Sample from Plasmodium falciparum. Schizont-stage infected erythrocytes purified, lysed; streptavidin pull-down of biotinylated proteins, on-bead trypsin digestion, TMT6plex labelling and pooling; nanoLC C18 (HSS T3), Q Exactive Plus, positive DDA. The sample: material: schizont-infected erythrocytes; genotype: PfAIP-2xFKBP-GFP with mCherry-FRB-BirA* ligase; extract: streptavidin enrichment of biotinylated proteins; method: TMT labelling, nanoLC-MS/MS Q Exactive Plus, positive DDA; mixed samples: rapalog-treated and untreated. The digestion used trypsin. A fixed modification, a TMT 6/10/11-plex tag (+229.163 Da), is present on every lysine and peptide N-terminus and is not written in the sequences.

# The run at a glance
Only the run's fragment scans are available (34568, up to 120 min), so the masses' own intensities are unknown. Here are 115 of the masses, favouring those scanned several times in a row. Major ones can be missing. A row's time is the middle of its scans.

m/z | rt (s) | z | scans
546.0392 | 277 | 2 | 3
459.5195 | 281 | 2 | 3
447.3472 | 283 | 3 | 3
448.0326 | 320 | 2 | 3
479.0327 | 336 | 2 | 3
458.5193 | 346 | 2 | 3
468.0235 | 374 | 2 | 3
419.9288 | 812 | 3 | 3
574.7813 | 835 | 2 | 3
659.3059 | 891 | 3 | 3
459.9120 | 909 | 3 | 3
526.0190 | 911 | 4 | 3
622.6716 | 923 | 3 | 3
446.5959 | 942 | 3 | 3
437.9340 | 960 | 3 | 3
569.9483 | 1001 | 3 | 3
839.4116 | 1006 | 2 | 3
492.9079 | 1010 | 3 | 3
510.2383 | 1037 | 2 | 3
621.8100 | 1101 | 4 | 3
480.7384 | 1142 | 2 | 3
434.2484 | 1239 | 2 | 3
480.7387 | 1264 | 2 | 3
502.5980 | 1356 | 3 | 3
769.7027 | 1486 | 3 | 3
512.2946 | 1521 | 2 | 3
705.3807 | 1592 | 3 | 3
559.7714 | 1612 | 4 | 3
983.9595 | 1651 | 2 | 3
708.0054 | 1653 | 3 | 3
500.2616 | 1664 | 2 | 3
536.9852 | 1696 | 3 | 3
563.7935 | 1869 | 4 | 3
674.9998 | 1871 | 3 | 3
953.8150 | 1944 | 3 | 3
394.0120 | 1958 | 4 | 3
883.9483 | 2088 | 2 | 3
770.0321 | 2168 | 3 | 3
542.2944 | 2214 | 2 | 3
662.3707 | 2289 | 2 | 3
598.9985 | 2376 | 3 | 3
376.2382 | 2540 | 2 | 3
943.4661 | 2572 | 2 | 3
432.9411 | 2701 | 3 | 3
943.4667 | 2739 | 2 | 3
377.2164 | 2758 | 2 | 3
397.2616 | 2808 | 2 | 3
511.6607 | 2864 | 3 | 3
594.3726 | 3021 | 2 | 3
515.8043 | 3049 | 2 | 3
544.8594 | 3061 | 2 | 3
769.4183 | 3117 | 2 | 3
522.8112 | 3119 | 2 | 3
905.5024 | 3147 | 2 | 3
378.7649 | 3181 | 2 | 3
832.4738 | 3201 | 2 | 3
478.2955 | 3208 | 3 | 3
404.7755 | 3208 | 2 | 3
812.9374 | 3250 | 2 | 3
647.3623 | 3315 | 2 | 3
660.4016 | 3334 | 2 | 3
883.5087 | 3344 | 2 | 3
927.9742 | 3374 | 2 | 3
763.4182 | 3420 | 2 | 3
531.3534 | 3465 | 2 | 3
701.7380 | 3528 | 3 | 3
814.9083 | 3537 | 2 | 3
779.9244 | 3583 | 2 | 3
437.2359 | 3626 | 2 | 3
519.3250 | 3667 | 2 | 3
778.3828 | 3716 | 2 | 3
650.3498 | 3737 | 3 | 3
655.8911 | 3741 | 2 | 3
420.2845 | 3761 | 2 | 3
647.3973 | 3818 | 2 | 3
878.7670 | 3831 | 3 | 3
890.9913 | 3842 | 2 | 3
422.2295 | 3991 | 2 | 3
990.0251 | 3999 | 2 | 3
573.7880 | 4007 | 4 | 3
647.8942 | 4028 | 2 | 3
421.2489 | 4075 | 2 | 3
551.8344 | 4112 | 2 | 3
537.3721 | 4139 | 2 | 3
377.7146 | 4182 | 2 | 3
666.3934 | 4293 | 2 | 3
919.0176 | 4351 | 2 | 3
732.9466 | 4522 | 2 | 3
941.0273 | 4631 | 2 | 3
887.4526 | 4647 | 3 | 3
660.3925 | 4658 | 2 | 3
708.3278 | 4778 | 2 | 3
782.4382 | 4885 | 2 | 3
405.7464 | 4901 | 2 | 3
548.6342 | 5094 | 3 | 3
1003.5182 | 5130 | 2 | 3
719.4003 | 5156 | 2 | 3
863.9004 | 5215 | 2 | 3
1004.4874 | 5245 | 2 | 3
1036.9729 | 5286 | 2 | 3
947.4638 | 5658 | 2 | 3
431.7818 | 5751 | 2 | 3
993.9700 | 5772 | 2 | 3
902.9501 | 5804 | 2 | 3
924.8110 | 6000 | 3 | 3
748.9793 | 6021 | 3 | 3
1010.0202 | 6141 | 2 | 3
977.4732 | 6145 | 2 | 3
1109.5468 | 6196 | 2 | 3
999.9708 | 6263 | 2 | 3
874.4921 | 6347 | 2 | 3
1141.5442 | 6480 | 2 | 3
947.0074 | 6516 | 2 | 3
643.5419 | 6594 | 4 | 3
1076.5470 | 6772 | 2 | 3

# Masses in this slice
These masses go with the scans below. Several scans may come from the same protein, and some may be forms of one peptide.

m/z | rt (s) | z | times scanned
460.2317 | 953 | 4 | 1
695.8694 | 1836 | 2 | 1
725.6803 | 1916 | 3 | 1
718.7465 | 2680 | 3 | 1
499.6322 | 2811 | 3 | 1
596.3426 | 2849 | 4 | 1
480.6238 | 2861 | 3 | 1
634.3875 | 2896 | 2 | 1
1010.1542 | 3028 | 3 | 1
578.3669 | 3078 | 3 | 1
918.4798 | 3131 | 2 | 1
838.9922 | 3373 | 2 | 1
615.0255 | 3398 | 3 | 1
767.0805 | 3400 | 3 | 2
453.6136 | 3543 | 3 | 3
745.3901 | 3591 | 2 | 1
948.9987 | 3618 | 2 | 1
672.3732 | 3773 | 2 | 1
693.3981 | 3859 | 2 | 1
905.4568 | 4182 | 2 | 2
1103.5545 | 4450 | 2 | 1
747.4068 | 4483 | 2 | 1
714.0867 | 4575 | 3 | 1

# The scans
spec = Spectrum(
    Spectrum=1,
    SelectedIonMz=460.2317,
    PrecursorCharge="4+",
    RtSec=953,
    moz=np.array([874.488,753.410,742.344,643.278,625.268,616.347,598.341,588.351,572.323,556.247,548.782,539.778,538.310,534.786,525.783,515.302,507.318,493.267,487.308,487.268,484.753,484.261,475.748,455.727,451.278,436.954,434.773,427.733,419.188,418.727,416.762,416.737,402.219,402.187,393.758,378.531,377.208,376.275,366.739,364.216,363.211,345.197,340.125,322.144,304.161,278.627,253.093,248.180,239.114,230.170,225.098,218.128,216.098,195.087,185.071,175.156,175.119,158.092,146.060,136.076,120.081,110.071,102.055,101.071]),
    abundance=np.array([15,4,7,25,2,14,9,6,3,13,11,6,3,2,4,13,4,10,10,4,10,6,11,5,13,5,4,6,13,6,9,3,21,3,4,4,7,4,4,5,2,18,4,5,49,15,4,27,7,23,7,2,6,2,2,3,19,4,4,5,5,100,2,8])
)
What each peak is:
101.071: Imm-Q
102.055: Imm-E
110.071: Imm-H
158.092: y_1-NH3
175.119: y_1
216.098: int TN
225.098: int SH
230.170: cleaved tag
239.114: int TH
253.093: int HD
278.627: y_4(2+)
304.161: y_2
322.144: y_5(2+)
340.125: int SHD
345.197: b_1
377.208: b_5(2+)
402.219: b_2
418.727: b_6-H2O(2+)
419.188: y_3
427.733: b_6(2+)
455.727: precursor-H2O(4+)
475.748: b_7-H2O(2+)
484.753: b_7(2+)
487.308: a_3
515.302: b_3
539.778: b_8-H2O(2+)
548.782: b_8(2+)
556.247: y_4
588.351: a_4
598.341: b_4-H2O
616.347: b_4
625.268: y_5-H2O
643.278: y_5
742.344: y_6
753.410: b_5
Best match: N[+0.9840]GITHTNQVSHDER (confidence 0.99)

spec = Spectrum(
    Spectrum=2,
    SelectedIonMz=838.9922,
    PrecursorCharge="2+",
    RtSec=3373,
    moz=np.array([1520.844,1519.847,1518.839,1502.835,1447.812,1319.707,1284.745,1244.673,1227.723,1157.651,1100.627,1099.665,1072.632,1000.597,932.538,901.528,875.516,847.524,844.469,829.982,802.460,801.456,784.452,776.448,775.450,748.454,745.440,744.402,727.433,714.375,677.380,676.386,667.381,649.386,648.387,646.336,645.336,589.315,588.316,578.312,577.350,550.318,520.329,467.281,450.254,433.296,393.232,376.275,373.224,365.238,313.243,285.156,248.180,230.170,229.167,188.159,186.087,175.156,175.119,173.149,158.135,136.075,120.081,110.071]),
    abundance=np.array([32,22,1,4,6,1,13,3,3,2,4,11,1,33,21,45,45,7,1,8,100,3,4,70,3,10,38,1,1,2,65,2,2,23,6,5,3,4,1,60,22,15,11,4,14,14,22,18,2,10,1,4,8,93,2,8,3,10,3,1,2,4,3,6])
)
What each peak is:
136.075: Imm-Y
186.087: int GQ
230.170: cleaved tag
285.156: int GQV
365.238: a_1
373.224: y_6(2+)
376.275: y_1
393.232: b_1
433.296: y_2
450.254: b_2
520.329: y_3
550.318: a_3
577.350: y_4
578.312: b_3
648.387: y_5
649.386: a_4
677.380: b_4
727.433: y_6-H2O
745.440: y_6
748.454: a_5
776.448: b_5
784.452: y_7-H2O
802.460: y_7
829.982: precursor-H2O(2+)
847.524: a_6
875.516: b_6
901.528: y_8
932.538: b_7
1000.597: y_9
1072.632: a_9
1099.665: y_10
1100.627: b_9
1157.651: b_10
1227.723: y_11
1244.673: b_11
1284.745: y_12
Best match: YGQVVVGPAGSGK (confidence 0.99)

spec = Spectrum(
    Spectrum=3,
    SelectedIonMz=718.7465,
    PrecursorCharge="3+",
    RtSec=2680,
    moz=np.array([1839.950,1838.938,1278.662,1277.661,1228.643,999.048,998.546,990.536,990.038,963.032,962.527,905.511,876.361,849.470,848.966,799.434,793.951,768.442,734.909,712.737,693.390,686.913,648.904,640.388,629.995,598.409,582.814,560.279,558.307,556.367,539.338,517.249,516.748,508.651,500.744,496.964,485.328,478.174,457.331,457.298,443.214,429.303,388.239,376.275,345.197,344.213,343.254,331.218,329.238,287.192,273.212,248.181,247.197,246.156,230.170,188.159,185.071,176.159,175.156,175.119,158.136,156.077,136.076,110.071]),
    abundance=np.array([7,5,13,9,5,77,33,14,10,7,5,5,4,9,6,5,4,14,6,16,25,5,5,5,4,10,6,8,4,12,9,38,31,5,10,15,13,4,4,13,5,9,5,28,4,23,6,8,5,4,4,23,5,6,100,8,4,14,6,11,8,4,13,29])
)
What each peak is:
136.076: Imm-Y
230.170: cleaved tag
344.213: b_1
376.275: y_1
429.303: a_2
457.298: b_2
539.338: y_2
556.367: b_3
640.388: y_3
693.390: b_8(2+)
712.737: precursor-NH3(3+)
734.909: y_8(2+)
768.442: y_4
799.434: y_9(2+)
848.966: y_10(2+)
849.470: y_10(2+) 13C
905.511: y_11(2+)
Best match: NIVENKNDQTYK with an M+1 precursor (confidence 0.99)

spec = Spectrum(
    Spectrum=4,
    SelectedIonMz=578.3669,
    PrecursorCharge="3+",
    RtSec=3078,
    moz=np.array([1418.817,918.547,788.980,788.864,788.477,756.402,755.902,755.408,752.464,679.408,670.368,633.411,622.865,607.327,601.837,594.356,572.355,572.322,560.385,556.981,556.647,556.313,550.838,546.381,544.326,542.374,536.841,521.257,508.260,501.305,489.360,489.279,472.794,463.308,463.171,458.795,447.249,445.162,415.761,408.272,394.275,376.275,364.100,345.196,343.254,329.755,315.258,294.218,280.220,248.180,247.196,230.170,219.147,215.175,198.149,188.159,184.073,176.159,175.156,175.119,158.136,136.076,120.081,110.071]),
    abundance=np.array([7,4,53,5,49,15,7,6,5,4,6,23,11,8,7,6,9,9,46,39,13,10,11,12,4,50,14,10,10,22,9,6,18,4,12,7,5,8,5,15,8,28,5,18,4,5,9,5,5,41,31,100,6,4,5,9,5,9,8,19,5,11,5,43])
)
What each peak is:
230.170: cleaved tag
294.218: b_1(2+)
376.275: y_1
408.272: b_3(2+)
472.794: b_4(2+)
489.360: y_2
501.305: b_5(2+)
546.381: y_3
550.838: b_6(2+)
572.355: precursor-H2O(3+)
594.356: b_7(2+)
622.865: b_8(2+)
633.411: y_4
679.408: b_9(2+)
918.547: y_7
Best match: KVEEGVSGLK (confidence 0.99)

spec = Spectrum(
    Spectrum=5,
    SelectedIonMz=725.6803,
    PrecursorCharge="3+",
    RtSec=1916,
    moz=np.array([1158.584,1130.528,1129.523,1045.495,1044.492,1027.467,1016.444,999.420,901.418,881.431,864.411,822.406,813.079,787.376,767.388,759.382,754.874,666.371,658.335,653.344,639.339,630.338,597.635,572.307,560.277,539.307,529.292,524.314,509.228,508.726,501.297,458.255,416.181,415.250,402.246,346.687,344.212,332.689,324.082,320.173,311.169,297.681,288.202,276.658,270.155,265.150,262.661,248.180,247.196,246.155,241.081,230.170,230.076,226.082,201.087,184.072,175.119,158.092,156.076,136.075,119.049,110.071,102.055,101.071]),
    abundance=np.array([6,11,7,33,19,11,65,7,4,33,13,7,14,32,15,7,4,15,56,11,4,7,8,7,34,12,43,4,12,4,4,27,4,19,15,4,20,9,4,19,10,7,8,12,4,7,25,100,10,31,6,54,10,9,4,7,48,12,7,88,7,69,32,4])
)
What each peak is:
102.055: Imm-E
110.071: Imm-H
136.075: Imm-Y
158.092: y_1-NH3
175.119: y_1
201.087: int AE
230.076: int ND
230.170: cleaved tag
270.155: y_4(2+)
288.202: y_2
344.212: b_1
402.246: y_3
458.255: b_2
501.297: a_3
529.292: b_3
539.307: y_4
630.338: a_4
653.344: y_5
658.335: b_4
759.382: a_5
767.388: y_6
787.376: b_5
864.411: y_7-NH3
881.431: y_7
901.418: b_6
999.420: b_7-NH3
1016.444: b_7
1027.467: y_8-NH3
1044.492: y_8
1045.495: y_8 13C
1129.523: b_8
1130.528: b_8 13C
Best match: NNAEENDLYNNNHNLR with an M+2 precursor (confidence 0.99)

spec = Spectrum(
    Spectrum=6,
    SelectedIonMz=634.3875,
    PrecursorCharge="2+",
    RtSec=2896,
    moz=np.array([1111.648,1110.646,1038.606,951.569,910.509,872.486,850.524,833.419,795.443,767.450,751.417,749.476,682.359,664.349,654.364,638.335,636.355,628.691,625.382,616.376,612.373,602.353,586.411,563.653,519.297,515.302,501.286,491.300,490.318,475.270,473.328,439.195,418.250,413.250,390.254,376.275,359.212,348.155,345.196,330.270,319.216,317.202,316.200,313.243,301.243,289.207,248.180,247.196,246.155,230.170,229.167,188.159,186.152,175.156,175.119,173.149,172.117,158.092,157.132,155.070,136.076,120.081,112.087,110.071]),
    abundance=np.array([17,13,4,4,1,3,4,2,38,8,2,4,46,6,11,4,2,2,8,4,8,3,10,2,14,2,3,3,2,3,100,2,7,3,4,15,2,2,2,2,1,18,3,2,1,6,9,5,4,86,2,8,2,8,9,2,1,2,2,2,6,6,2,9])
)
What each peak is:
136.076: Imm-Y
230.170: cleaved tag
289.207: a_1
317.202: b_1
376.275: y_1
390.254: a_2
418.250: b_2
473.328: y_2
491.300: a_3
501.286: b_3-H2O
519.297: b_3
586.411: y_3
625.382: precursor-H2O(2+)
654.364: a_4
664.349: b_4-H2O
682.359: b_4
749.476: y_4
767.450: a_5
795.443: b_5
850.524: y_5
951.569: y_6
Best match: STTYIPK (confidence 0.90)

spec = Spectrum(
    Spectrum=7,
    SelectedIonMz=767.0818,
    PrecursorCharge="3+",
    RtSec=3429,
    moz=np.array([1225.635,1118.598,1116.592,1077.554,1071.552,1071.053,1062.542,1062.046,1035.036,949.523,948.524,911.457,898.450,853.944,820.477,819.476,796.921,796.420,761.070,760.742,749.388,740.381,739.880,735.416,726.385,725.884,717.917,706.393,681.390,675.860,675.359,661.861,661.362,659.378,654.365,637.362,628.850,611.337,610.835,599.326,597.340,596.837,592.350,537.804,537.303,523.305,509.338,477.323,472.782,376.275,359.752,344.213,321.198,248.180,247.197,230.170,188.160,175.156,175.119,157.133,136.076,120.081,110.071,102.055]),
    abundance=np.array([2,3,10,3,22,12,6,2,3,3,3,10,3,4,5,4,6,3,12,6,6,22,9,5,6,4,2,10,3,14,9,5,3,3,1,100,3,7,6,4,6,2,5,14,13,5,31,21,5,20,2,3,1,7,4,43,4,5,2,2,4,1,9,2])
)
What each peak is:
102.055: Imm-E
120.081: Imm-F
230.170: cleaved tag
344.213: b_1
376.275: y_1
472.782: b_4(2+)
477.323: y_2
537.303: b_5(2+)
537.804: b_5(2+) 13C
592.350: y_3
610.835: b_6(2+)
611.337: b_6(2+) 13C
675.359: b_7(2+)
675.860: b_7(2+) 13C
706.393: y_4
739.880: b_8(2+)
740.381: b_8(2+) 13C
760.742: precursor-NH3(3+)
761.070: precursor-NH3(3+) 13C
796.420: b_9(2+)
796.921: b_9(2+) 13C
819.476: y_5
820.477: y_5 13C
948.524: y_6
949.523: y_6 13C
1077.554: y_7
Best match: NKNEEFEELNDTK with an M+2 precursor (confidence 0.99)

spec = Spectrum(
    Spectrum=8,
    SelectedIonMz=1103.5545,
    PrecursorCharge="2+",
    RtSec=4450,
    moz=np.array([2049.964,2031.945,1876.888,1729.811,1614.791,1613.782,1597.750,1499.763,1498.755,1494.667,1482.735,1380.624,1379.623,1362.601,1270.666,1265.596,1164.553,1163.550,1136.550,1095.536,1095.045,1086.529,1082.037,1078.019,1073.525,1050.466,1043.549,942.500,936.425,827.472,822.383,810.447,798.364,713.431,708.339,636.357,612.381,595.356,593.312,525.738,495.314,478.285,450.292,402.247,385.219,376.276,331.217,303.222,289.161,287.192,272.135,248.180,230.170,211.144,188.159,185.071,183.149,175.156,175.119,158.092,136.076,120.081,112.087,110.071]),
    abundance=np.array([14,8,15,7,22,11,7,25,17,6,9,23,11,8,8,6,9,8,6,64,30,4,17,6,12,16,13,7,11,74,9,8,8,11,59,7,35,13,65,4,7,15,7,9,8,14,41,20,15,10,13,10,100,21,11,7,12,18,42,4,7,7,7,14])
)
What each peak is:
112.087: Imm-R-NH3
120.081: Imm-F
158.092: y_1-NH3
175.119: y_1
183.149: int PL-CO
211.144: int PL
230.170: cleaved tag
272.135: y_2-NH3
289.161: y_2
303.222: a_1
331.217: b_1
385.219: y_3-NH3
402.247: y_3
450.292: a_2
478.285: b_2
593.312: b_3
595.356: y_5-NH3
612.381: y_5
708.339: b_4
713.431: y_6
810.447: y_7-NH3
822.383: b_5
827.472: y_7
936.425: b_6
942.500: y_8
1043.549: y_9
1050.466: b_7
1095.045: precursor-NH3(2+)
1163.550: b_8
1164.553: b_8 13C
1270.666: y_11
1362.601: b_10-NH3
1379.623: b_10
1498.755: y_13
1499.763: y_13 13C
1613.782: y_14
Best match: TFDDNNNLTDNTPLINR (confidence 0.99)

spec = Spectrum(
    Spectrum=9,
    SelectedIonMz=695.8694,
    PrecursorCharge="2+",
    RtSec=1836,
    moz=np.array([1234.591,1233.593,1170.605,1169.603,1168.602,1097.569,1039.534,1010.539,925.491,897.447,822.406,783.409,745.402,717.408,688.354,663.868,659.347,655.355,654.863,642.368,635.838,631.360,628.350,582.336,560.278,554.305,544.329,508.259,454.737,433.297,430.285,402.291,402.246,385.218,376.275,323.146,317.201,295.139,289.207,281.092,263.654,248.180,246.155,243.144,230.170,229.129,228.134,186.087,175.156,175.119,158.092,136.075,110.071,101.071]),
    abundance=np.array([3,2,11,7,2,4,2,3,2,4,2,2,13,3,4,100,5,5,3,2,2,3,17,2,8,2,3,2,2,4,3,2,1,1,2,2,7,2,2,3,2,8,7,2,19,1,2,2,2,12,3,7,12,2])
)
What each peak is:
158.092: y_1-NH3
175.119: y_1
230.170: cleaved tag
289.207: a_1
317.201: b_1
385.218: y_3-NH3
402.246: y_3
402.291: a_2
430.285: b_2
544.329: b_3
582.336: y_5-CH4SO
631.360: b_4
663.868: precursor-CH4SO(2+)
717.408: a_5
745.402: b_5
783.409: y_7-CH4SO
897.447: y_8-CH4SO
925.491: b_7-CH4SO
1010.539: y_9-CH4SO
1039.534: b_8-CH4SO
Best match: SINSNPM[+15.9949]NIR (confidence 0.99)

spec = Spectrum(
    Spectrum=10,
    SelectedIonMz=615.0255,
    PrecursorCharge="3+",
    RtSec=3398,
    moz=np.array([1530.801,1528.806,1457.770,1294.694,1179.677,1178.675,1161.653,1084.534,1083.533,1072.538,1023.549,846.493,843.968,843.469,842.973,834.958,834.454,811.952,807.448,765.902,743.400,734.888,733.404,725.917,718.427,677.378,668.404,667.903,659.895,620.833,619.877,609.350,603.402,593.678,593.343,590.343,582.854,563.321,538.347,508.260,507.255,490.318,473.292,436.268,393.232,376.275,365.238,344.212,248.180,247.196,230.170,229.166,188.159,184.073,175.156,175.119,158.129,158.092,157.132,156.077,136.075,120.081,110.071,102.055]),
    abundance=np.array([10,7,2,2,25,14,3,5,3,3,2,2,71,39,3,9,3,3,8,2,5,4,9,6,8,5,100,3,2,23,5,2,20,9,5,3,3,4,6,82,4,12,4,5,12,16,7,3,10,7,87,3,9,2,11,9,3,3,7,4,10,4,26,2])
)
What each peak is:
136.075: Imm-Y
230.170: cleaved tag
365.238: a_1
376.275: y_1
393.232: b_1
473.292: y_2-NH3
490.318: y_2
508.260: b_2
538.347: y_5(2+)
563.321: b_5(2+)
603.402: y_3
609.350: precursor-NH3(3+)
619.877: y_6(2+)
620.833: b_6(2+)
659.895: y_7-NH3(2+)
668.404: y_7(2+)
677.378: b_7(2+)
718.427: y_4
725.917: y_8(2+)
733.404: int DPYK
846.493: int PYKDI
Best match: YDPYKDINK (confidence 0.99)

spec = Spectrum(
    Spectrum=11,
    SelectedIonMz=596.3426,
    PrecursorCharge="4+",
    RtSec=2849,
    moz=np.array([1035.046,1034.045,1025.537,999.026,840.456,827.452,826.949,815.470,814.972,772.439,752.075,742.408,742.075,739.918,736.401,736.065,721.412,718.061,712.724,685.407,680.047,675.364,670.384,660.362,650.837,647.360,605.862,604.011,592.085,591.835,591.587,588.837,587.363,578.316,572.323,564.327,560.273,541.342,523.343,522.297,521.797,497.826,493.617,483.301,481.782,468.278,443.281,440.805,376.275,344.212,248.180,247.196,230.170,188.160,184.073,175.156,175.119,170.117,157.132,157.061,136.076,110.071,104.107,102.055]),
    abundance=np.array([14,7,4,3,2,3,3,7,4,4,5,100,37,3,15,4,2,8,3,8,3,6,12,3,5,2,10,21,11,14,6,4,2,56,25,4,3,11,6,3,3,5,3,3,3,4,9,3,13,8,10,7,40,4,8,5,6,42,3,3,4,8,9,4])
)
What each peak is:
102.055: Imm-E
230.170: cleaved tag
344.212: b_1
376.275: y_1
440.805: y_3(2+)
443.281: b_2
497.826: y_4(2+)
521.797: b_7(2+)
522.297: b_7(2+) 13C
523.343: y_2
541.342: y_5(2+)
572.323: b_3
591.587: precursor-H2O(4+)
591.835: precursor-NH3(4+)
592.085: precursor-NH3(4+) 13C
604.011: y_11(3+)
605.862: y_6(2+)
650.837: b_9(2+)
670.384: y_7(2+)
680.047: y_13(3+)
685.407: b_4
739.918: y_8-NH3(2+)
772.439: b_5
840.456: y_10-NH3(2+)
Best match: NVELSNREESNKFK with an M+1 precursor (confidence 0.99)

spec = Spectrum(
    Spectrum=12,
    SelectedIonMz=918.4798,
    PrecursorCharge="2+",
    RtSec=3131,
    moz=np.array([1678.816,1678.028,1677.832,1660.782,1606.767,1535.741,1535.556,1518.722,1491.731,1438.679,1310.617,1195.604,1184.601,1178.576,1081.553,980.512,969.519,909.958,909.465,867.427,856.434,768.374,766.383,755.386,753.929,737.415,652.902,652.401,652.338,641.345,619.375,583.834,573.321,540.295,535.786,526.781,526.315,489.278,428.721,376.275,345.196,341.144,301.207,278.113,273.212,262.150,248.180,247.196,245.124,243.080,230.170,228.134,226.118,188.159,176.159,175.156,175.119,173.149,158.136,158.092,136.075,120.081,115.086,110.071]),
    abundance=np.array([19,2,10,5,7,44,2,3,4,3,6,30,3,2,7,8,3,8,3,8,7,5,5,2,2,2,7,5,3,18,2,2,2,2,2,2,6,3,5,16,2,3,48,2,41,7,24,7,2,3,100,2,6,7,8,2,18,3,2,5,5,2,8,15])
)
What each peak is:
136.075: Imm-Y
158.092: y_1-NH3
175.119: y_1
226.118: int PQ
228.134: int NI
230.170: cleaved tag
245.124: y_2-NH3
262.150: y_2
273.212: a_1
278.113: int NY
301.207: b_1
341.144: int PQD
489.278: y_4
526.315: b_3
641.345: b_4
652.338: y_5
755.386: b_5
766.383: y_6
768.374: y_13(2+)
856.434: b_6
867.427: y_7
909.465: precursor-H2O(2+)
909.958: precursor-NH3(2+)
969.519: b_7
980.512: y_8
1081.553: y_9
1178.576: y_10-NH3
1184.601: b_9
1195.604: y_10
1310.617: y_11
1438.679: y_12
1518.722: y_13-NH3
1535.741: y_13
Best match: APQDNTLTNYNISR (confidence 0.99)

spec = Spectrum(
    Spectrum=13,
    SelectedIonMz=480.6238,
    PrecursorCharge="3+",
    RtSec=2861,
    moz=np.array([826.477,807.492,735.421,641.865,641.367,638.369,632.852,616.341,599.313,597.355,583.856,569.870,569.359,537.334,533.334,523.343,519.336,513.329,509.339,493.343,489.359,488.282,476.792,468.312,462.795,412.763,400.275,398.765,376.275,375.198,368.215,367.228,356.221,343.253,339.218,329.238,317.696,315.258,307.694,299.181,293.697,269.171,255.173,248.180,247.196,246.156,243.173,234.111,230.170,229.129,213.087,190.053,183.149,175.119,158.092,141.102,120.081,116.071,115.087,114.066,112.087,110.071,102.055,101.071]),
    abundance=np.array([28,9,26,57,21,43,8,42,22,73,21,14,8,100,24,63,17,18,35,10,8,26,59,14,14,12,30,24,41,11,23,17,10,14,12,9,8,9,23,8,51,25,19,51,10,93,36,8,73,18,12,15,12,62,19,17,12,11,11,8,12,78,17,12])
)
What each peak is:
101.071: Imm-Q
102.055: Imm-E
112.087: Imm-R-NH3
158.092: y_1-NH3
175.119: y_1
229.129: y_2-NH3
230.170: cleaved tag
243.173: b_2(2+)
246.156: y_2
299.181: b_3-NH3(2+)
307.694: b_3(2+)
329.238: b_1
356.221: b_4(2+)
375.198: y_3
412.763: b_5(2+)
468.312: b_2-NH3
476.792: b_6(2+)
488.282: y_4
533.334: b_7(2+)
597.355: b_3-NH3
599.313: y_5-NH3
616.341: y_5
807.492: b_5-NH3
826.477: y_7
Best match: VREPIQLEAR (confidence 0.99)

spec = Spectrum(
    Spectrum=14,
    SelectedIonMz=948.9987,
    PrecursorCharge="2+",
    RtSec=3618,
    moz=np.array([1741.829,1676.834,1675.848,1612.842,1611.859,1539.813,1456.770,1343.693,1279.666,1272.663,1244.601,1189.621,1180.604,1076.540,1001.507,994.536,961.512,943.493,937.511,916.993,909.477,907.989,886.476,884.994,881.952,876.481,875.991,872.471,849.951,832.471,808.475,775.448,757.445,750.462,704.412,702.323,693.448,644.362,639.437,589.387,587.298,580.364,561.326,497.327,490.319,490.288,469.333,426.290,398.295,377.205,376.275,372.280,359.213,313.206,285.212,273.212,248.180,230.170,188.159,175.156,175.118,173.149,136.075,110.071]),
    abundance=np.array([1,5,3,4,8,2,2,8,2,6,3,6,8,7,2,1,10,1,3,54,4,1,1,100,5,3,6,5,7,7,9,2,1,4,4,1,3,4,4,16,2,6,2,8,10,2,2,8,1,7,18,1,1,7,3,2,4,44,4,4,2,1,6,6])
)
What each peak is:
230.170: cleaved tag
376.275: y_1
377.205: b_1
426.290: b_2-CH4SO
490.288: b_2
490.319: y_2
497.327: b_3-CH4SO
561.326: b_3
589.387: y_3
644.362: b_4-CH4SO
704.412: y_4
757.445: y_5-H2O
775.448: y_5
832.471: y_6
872.471: b_6-CH4SO
916.993: precursor-CH4SO(2+)
961.512: y_7
1076.540: y_8
1189.621: y_9
1244.601: b_10-CH4SO
1272.663: y_10-CH4SO
1343.693: y_11-CH4SO
Best match: M[+15.9949]LAM[+15.9949]IDEGADVNK (confidence 0.99)

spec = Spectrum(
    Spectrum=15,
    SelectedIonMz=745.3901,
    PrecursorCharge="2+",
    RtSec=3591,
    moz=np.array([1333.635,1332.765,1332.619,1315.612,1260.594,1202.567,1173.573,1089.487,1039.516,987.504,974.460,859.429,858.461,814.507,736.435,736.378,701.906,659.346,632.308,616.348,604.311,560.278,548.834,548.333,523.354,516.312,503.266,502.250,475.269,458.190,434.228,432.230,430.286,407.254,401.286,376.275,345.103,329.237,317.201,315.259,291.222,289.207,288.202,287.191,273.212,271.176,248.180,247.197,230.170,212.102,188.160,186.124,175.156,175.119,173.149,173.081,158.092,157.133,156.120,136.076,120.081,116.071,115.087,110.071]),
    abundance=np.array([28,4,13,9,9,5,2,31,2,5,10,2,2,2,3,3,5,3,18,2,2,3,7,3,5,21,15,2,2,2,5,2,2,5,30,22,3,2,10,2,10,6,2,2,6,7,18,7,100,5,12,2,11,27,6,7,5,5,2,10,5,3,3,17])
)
What each peak is:
158.092: y_1-NH3
175.119: y_1
230.170: cleaved tag
271.176: y_2-NH3
288.202: y_2
289.207: a_1
317.201: b_1
345.103: int NDD
401.286: y_3
458.190: int INDD
475.269: a_3
503.266: b_3
516.312: y_4
604.311: a_4
632.308: b_4
736.378: precursor-H2O(2+)
858.461: y_7
859.429: b_6
974.460: b_7
987.504: y_8
1089.487: b_8
1173.573: y_10
1202.567: b_9
Best match: SGEEINDDILR (confidence 0.99)

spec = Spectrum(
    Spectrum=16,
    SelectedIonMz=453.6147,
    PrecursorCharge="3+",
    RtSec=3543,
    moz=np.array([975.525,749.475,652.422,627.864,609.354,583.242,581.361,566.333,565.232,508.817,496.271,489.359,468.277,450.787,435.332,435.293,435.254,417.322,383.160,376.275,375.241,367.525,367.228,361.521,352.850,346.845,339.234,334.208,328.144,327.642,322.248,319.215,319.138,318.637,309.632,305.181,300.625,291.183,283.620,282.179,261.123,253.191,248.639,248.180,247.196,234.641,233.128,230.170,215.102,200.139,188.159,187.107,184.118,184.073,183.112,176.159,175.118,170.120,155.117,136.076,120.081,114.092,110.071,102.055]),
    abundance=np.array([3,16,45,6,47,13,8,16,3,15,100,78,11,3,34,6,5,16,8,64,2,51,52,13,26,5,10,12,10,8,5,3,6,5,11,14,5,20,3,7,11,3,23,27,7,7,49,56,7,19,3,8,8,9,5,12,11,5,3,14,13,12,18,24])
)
What each peak is:
102.055: Imm-E
110.071: Imm-H
136.076: Imm-Y
184.118: b_1(2+)
230.170: cleaved tag
233.128: int PY-CO
248.639: b_2(2+)
261.123: int PY
305.181: b_3(2+)
339.234: a_1
367.228: b_1
375.241: y_4(2+)
376.275: y_1
468.277: a_2
489.359: y_2
496.271: b_2
581.361: a_3
609.354: b_3
652.422: y_3
749.475: y_4
Best match: HELPYLK with an M+1 precursor (confidence 0.98)

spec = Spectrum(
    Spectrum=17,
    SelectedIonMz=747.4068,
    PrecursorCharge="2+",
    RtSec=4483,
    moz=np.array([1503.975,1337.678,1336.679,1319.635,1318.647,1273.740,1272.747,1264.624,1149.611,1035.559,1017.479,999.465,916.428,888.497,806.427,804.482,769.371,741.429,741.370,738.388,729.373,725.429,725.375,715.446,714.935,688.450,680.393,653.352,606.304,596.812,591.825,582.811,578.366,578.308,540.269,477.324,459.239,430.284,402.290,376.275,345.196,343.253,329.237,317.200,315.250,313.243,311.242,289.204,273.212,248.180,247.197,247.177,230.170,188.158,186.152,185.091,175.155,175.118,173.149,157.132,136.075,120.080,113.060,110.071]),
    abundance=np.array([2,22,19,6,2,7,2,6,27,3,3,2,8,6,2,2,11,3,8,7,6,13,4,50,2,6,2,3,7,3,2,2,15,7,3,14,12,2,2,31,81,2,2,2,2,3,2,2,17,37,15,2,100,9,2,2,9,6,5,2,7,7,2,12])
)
What each peak is:
120.080: Imm-F
136.075: Imm-Y
230.170: cleaved tag
317.200: a_1
345.196: b_1
376.275: y_1
459.239: b_2
477.324: y_2
578.308: a_3
578.366: y_3
606.304: b_3
725.429: y_4
738.388: precursor-H2O(2+)
741.370: a_4
769.371: b_4
888.497: y_5
916.428: b_5
999.465: b_6-H2O
1017.479: b_6
1035.559: y_6
1149.611: y_7
Best match: N[+0.9840]NFYFTTK (confidence 0.99)

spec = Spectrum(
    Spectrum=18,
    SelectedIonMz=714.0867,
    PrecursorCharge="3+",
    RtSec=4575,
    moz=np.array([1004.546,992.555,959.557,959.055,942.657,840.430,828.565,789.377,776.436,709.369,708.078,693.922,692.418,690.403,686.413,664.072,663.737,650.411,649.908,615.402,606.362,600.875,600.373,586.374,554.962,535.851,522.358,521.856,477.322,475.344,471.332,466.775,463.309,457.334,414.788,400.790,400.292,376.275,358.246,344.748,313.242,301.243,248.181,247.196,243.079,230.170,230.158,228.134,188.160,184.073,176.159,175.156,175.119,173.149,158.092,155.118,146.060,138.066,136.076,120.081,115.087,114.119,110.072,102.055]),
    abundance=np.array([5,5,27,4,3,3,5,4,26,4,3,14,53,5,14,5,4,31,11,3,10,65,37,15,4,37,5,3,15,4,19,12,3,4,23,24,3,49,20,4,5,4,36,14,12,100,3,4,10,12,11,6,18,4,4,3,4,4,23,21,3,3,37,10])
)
What each peak is:
102.055: Imm-E
230.158: y_2-H2O(2+)
230.170: cleaved tag
358.246: b_2(2+)
376.275: y_1
414.788: b_3(2+)
471.332: b_4(2+)
477.322: y_2
535.851: b_5(2+)
600.373: b_6(2+)
600.875: b_6(2+) 13C
606.362: y_3
649.908: b_7(2+)
650.411: b_7(2+) 13C
776.436: y_5-CH4SO
828.565: b_3
840.430: y_5
1004.546: y_7-CH4SO
Best match: KQIIEEVSM[+15.9949]ETK with an M+2 precursor (confidence 0.99)

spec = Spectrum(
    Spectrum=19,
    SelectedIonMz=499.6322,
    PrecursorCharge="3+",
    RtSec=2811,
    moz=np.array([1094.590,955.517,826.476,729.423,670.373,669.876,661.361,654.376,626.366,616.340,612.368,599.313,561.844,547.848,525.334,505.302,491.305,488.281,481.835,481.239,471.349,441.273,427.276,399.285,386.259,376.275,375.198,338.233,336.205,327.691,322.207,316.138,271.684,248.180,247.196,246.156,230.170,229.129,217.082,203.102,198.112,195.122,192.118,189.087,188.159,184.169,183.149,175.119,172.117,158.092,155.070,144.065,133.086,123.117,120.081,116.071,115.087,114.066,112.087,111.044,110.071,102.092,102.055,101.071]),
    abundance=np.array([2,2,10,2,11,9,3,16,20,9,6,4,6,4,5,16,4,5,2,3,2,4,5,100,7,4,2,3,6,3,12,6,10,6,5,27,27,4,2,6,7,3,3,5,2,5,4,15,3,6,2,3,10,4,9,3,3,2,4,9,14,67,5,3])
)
Compared with scan 13, the neutral mass is about 57.03 Da heavier. Shared peaks include scan 13's y_1, y_2, y_3, y_4, y_5 and y_7. Shifted by that mass, divided by the ion's charge: scan 13's b_1 to 386.259 (b_2 here), b_2(2+) to 271.684 (b_3(2+) here), b_3(2+) to 336.205 (b_4(2+) here), b_5(2+) to 441.273 (b_6(2+) here), b_6(2+) to 505.302 (b_7(2+) here).
What each peak is:
101.071: Imm-Q
102.055: Imm-E
112.087: Imm-R-NH3
158.092: y_1-NH3
175.119: y_1
229.129: y_2-NH3
230.170: cleaved tag
246.156: y_2
271.684: b_3(2+)
327.691: b_4-NH3(2+)
336.205: b_4(2+)
375.198: y_3
386.259: b_2
441.273: b_6(2+)
488.281: y_4
505.302: b_7(2+)
525.334: b_3-NH3
561.844: b_8(2+)
599.313: y_5-NH3
616.340: y_5
626.366: b_9(2+)
654.376: b_4-NH3
729.423: y_6
826.476: y_7
955.517: y_8
1094.590: y_9-NH3
Best match: GVREPIQLEAR (confidence 0.99)

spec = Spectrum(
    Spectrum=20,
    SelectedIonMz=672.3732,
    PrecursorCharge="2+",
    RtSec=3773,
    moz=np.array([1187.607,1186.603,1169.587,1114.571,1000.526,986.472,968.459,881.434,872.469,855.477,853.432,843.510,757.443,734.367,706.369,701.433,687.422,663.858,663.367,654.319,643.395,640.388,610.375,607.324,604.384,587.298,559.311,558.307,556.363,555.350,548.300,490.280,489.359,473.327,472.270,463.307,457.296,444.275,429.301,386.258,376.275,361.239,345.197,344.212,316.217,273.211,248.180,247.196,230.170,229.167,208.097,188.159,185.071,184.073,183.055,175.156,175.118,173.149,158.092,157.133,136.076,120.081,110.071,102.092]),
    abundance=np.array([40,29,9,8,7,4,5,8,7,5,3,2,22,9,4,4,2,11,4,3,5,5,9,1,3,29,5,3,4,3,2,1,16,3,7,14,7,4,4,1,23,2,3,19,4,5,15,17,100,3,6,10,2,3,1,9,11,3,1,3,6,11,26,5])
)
What each peak is:
120.081: Imm-F
230.170: cleaved tag
316.217: a_1
344.212: b_1
376.275: y_1
444.275: a_2
463.307: y_2
472.270: b_2
587.298: b_3
610.375: y_3
663.367: precursor-H2O(2+)
663.858: precursor-NH3(2+)
706.369: a_4
734.367: b_4
757.443: y_4
872.469: y_5
881.434: b_5
968.459: b_6
1000.526: y_6
Best match: NQDFFSK (confidence 0.99)

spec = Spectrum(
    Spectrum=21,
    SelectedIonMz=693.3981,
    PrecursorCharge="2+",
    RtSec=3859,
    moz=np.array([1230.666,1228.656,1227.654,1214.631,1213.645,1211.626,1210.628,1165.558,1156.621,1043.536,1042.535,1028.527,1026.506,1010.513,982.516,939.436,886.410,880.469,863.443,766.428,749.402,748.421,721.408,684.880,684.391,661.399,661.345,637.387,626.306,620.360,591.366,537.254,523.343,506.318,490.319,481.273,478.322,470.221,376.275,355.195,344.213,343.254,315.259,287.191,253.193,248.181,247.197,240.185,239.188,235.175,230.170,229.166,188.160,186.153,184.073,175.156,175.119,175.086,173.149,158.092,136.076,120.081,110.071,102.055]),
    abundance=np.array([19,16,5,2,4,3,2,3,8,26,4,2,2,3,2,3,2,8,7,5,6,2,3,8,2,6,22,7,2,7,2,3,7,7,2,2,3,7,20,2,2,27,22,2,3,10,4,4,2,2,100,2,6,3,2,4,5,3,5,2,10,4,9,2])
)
What each peak is:
102.055: Imm-E
120.081: Imm-F
136.076: Imm-Y
230.170: cleaved tag
315.259: a_1
343.254: b_1
376.275: y_1
478.322: a_2
506.318: b_2
523.343: y_2
620.360: b_3
637.387: y_3
684.391: precursor-H2O(2+)
684.880: precursor-NH3(2+)
721.408: a_4
748.421: y_4-H2O
749.402: b_4
766.428: y_4
863.443: b_5
880.469: y_5
982.516: a_6
1010.513: b_6
1026.506: y_6-NH3
1043.536: y_6
Best match: LYNENFK (confidence 0.99)

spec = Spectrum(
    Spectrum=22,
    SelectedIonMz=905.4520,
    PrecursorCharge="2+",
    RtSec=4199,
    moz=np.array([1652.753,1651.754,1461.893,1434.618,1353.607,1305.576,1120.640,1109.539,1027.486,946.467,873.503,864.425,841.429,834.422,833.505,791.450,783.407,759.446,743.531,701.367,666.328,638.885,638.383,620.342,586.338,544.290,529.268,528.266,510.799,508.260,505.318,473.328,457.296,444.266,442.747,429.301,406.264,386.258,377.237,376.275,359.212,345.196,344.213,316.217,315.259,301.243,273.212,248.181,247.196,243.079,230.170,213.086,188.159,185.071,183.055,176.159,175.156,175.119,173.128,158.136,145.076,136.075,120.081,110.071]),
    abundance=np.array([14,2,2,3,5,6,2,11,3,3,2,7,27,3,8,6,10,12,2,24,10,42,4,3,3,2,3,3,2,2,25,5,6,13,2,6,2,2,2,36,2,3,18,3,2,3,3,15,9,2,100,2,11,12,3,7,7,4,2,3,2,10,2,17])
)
What each peak is:
136.075: Imm-Y
230.170: cleaved tag
316.217: a_1
344.213: b_1
376.275: y_1
429.301: a_2
457.296: b_2
505.318: y_2
586.338: b_3
620.342: y_3
701.367: b_4
783.407: y_4
864.425: b_5
946.467: y_5
1027.486: b_6
1109.539: y_6
1305.576: b_8
1353.607: y_8
1434.618: b_9
Best match: NIEDYYYDEK (confidence 0.99)

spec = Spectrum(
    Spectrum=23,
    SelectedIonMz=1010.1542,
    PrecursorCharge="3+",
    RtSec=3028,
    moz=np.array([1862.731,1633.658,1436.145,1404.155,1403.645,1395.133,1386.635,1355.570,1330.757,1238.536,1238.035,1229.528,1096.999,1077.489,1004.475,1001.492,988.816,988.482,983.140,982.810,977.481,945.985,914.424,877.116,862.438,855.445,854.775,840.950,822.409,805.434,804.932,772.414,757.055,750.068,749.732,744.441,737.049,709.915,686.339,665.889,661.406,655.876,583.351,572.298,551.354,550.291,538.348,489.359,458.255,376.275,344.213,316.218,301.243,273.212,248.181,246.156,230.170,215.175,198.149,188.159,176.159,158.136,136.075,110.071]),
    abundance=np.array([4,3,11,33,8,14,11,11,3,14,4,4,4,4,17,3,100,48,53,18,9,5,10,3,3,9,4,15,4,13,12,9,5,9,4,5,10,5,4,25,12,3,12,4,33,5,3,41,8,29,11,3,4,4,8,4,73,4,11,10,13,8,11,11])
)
What each peak is:
136.075: Imm-Y
230.170: cleaved tag
316.218: a_1
344.213: b_1
376.275: y_1
458.255: b_2
489.359: y_2
551.354: y_6-CH4SO(2+)
572.298: b_3
583.351: y_6(2+)
661.406: y_4
686.339: b_4
744.441: y_5-CH4SO
914.424: b_6
988.482: precursor-CH4SO(3+)
988.816: precursor-CH4SO(3+) 13C
1077.489: b_7
1355.570: b_9
1633.658: b_11
1862.731: b_13
Best match: NNNNNNYYDYDNDKM[+15.9949]GDIK with an M+1 precursor (confidence 0.98)

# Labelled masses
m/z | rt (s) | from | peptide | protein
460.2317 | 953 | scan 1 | N[+0.9840]GITHTNQVSHDER | Trs120/TRAPPC9 first Ig-like domain-containing protein (Q8IBQ3)
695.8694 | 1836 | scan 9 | SINSNPM[+15.9949]NIR | HOP
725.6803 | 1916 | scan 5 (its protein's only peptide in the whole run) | NNAEENDLYNNNHNLR with an M+2 precursor | GPN-loop GTPase 3 (Q8IDK1) (rests on one peptide)
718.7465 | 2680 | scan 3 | NIVENKNDQTYK with an M+1 precursor | Oocyst capsule protein (Q8I1P3)
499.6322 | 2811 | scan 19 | GVREPIQLEAR | Gametocyte-implicated protein (Q8WQK6)
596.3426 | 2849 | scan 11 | NVELSNREESNKFK with an M+1 precursor | TopoII
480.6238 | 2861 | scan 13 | VREPIQLEAR | Gametocyte-implicated protein (Q8WQK6)
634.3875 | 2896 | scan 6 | STTYIPK | Trs120/TRAPPC9 first Ig-like domain-containing protein (Q8IBQ3)
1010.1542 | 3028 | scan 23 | NNNNNNYYDYDNDKM[+15.9949]GDIK with an M+1 precursor | Oocyst capsule protein (Q8I1P3)
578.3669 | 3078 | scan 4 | KVEEGVSGLK | LSA-3
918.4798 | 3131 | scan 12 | APQDNTLTNYNISR | Gametocyte-implicated protein (Q8WQK6)
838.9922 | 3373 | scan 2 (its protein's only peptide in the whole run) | YGQVVVGPAGSGK | GPN-loop GTPase 3 (Q8IDK1) (rests on one peptide)
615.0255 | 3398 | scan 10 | YDPYKDINK | TopoII
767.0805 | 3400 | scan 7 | NKNEEFEELNDTK with an M+2 precursor | Uncharacterized protein (Q8IKM7)
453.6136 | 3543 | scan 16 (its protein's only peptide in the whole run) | HELPYLK with an M+1 precursor | Acyl-CoA synthetase (O96232) (rests on one peptide)
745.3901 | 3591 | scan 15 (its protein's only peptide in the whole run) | SGEEINDDILR | Plasmodium RESA N-terminal domain-containing protein (C0H591) (rests on one peptide)
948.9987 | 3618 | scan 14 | M[+15.9949]LAM[+15.9949]IDEGADVNK | Uncharacterized protein (C0H5B3)
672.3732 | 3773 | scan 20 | NQDFFSK | LSA-3
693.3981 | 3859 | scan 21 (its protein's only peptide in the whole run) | LYNENFK | Major facilitator superfamily-related transporter, putative (C6KSY4) (rests on one peptide)
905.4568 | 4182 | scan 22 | NIEDYYYDEK | Oocyst capsule protein (Q8I1P3)
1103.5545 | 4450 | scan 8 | TFDDNNNLTDNTPLINR | TopoII
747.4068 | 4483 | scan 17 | N[+0.9840]NFYFTTK | Regulator of chromosome condensation, putative (Q8I1Q1)
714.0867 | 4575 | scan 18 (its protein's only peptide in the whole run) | KQIIEEVSM[+15.9949]ETK with an M+2 precursor | Plastid histone-like protein HU (C1KUR4) (rests on one peptide)

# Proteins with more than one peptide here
- Scans 1 and 6: 2 peptides of Trs120/TRAPPC9 first Ig-like domain-containing protein (PF3D7_0719900, Q8IBQ3). These scans cover residues 224-230 and 614-627 of its 3401 residues.
- Scans 2 and 5: 2 peptides of GPN-loop GTPase 3 (PF3D7_1349800, Q8IDK1). These scans cover residues 3-15 and 245-260 of its 439 residues.
- Scans 3, 22 and 23: 3 peptides of Oocyst capsule protein (PF3D7_0419400, Q8I1P3). These scans cover residues 262-271, 437-455 and 1241-1252 of its 2472 residues.
- Scans 4 and 20: 2 peptides of Circumsporozoite protein (LSA-3, Q9U0P0). These scans cover residues 1599-1608 and 1646-1652 of its 1786 residues.
- Scans 8, 10 and 11: 3 peptides of DNA topoisomerase 2 (TopoII, Q7Z2D0). These scans cover residues 1103-1111, 1202-1215 and 1300-1316 of its 1397 residues.
- Scans 12, 13 and 19: 3 peptides of Gametocyte-implicated protein (Q8WQK6). These scans cover residues 155-165 and 428-441 of its 512 residues.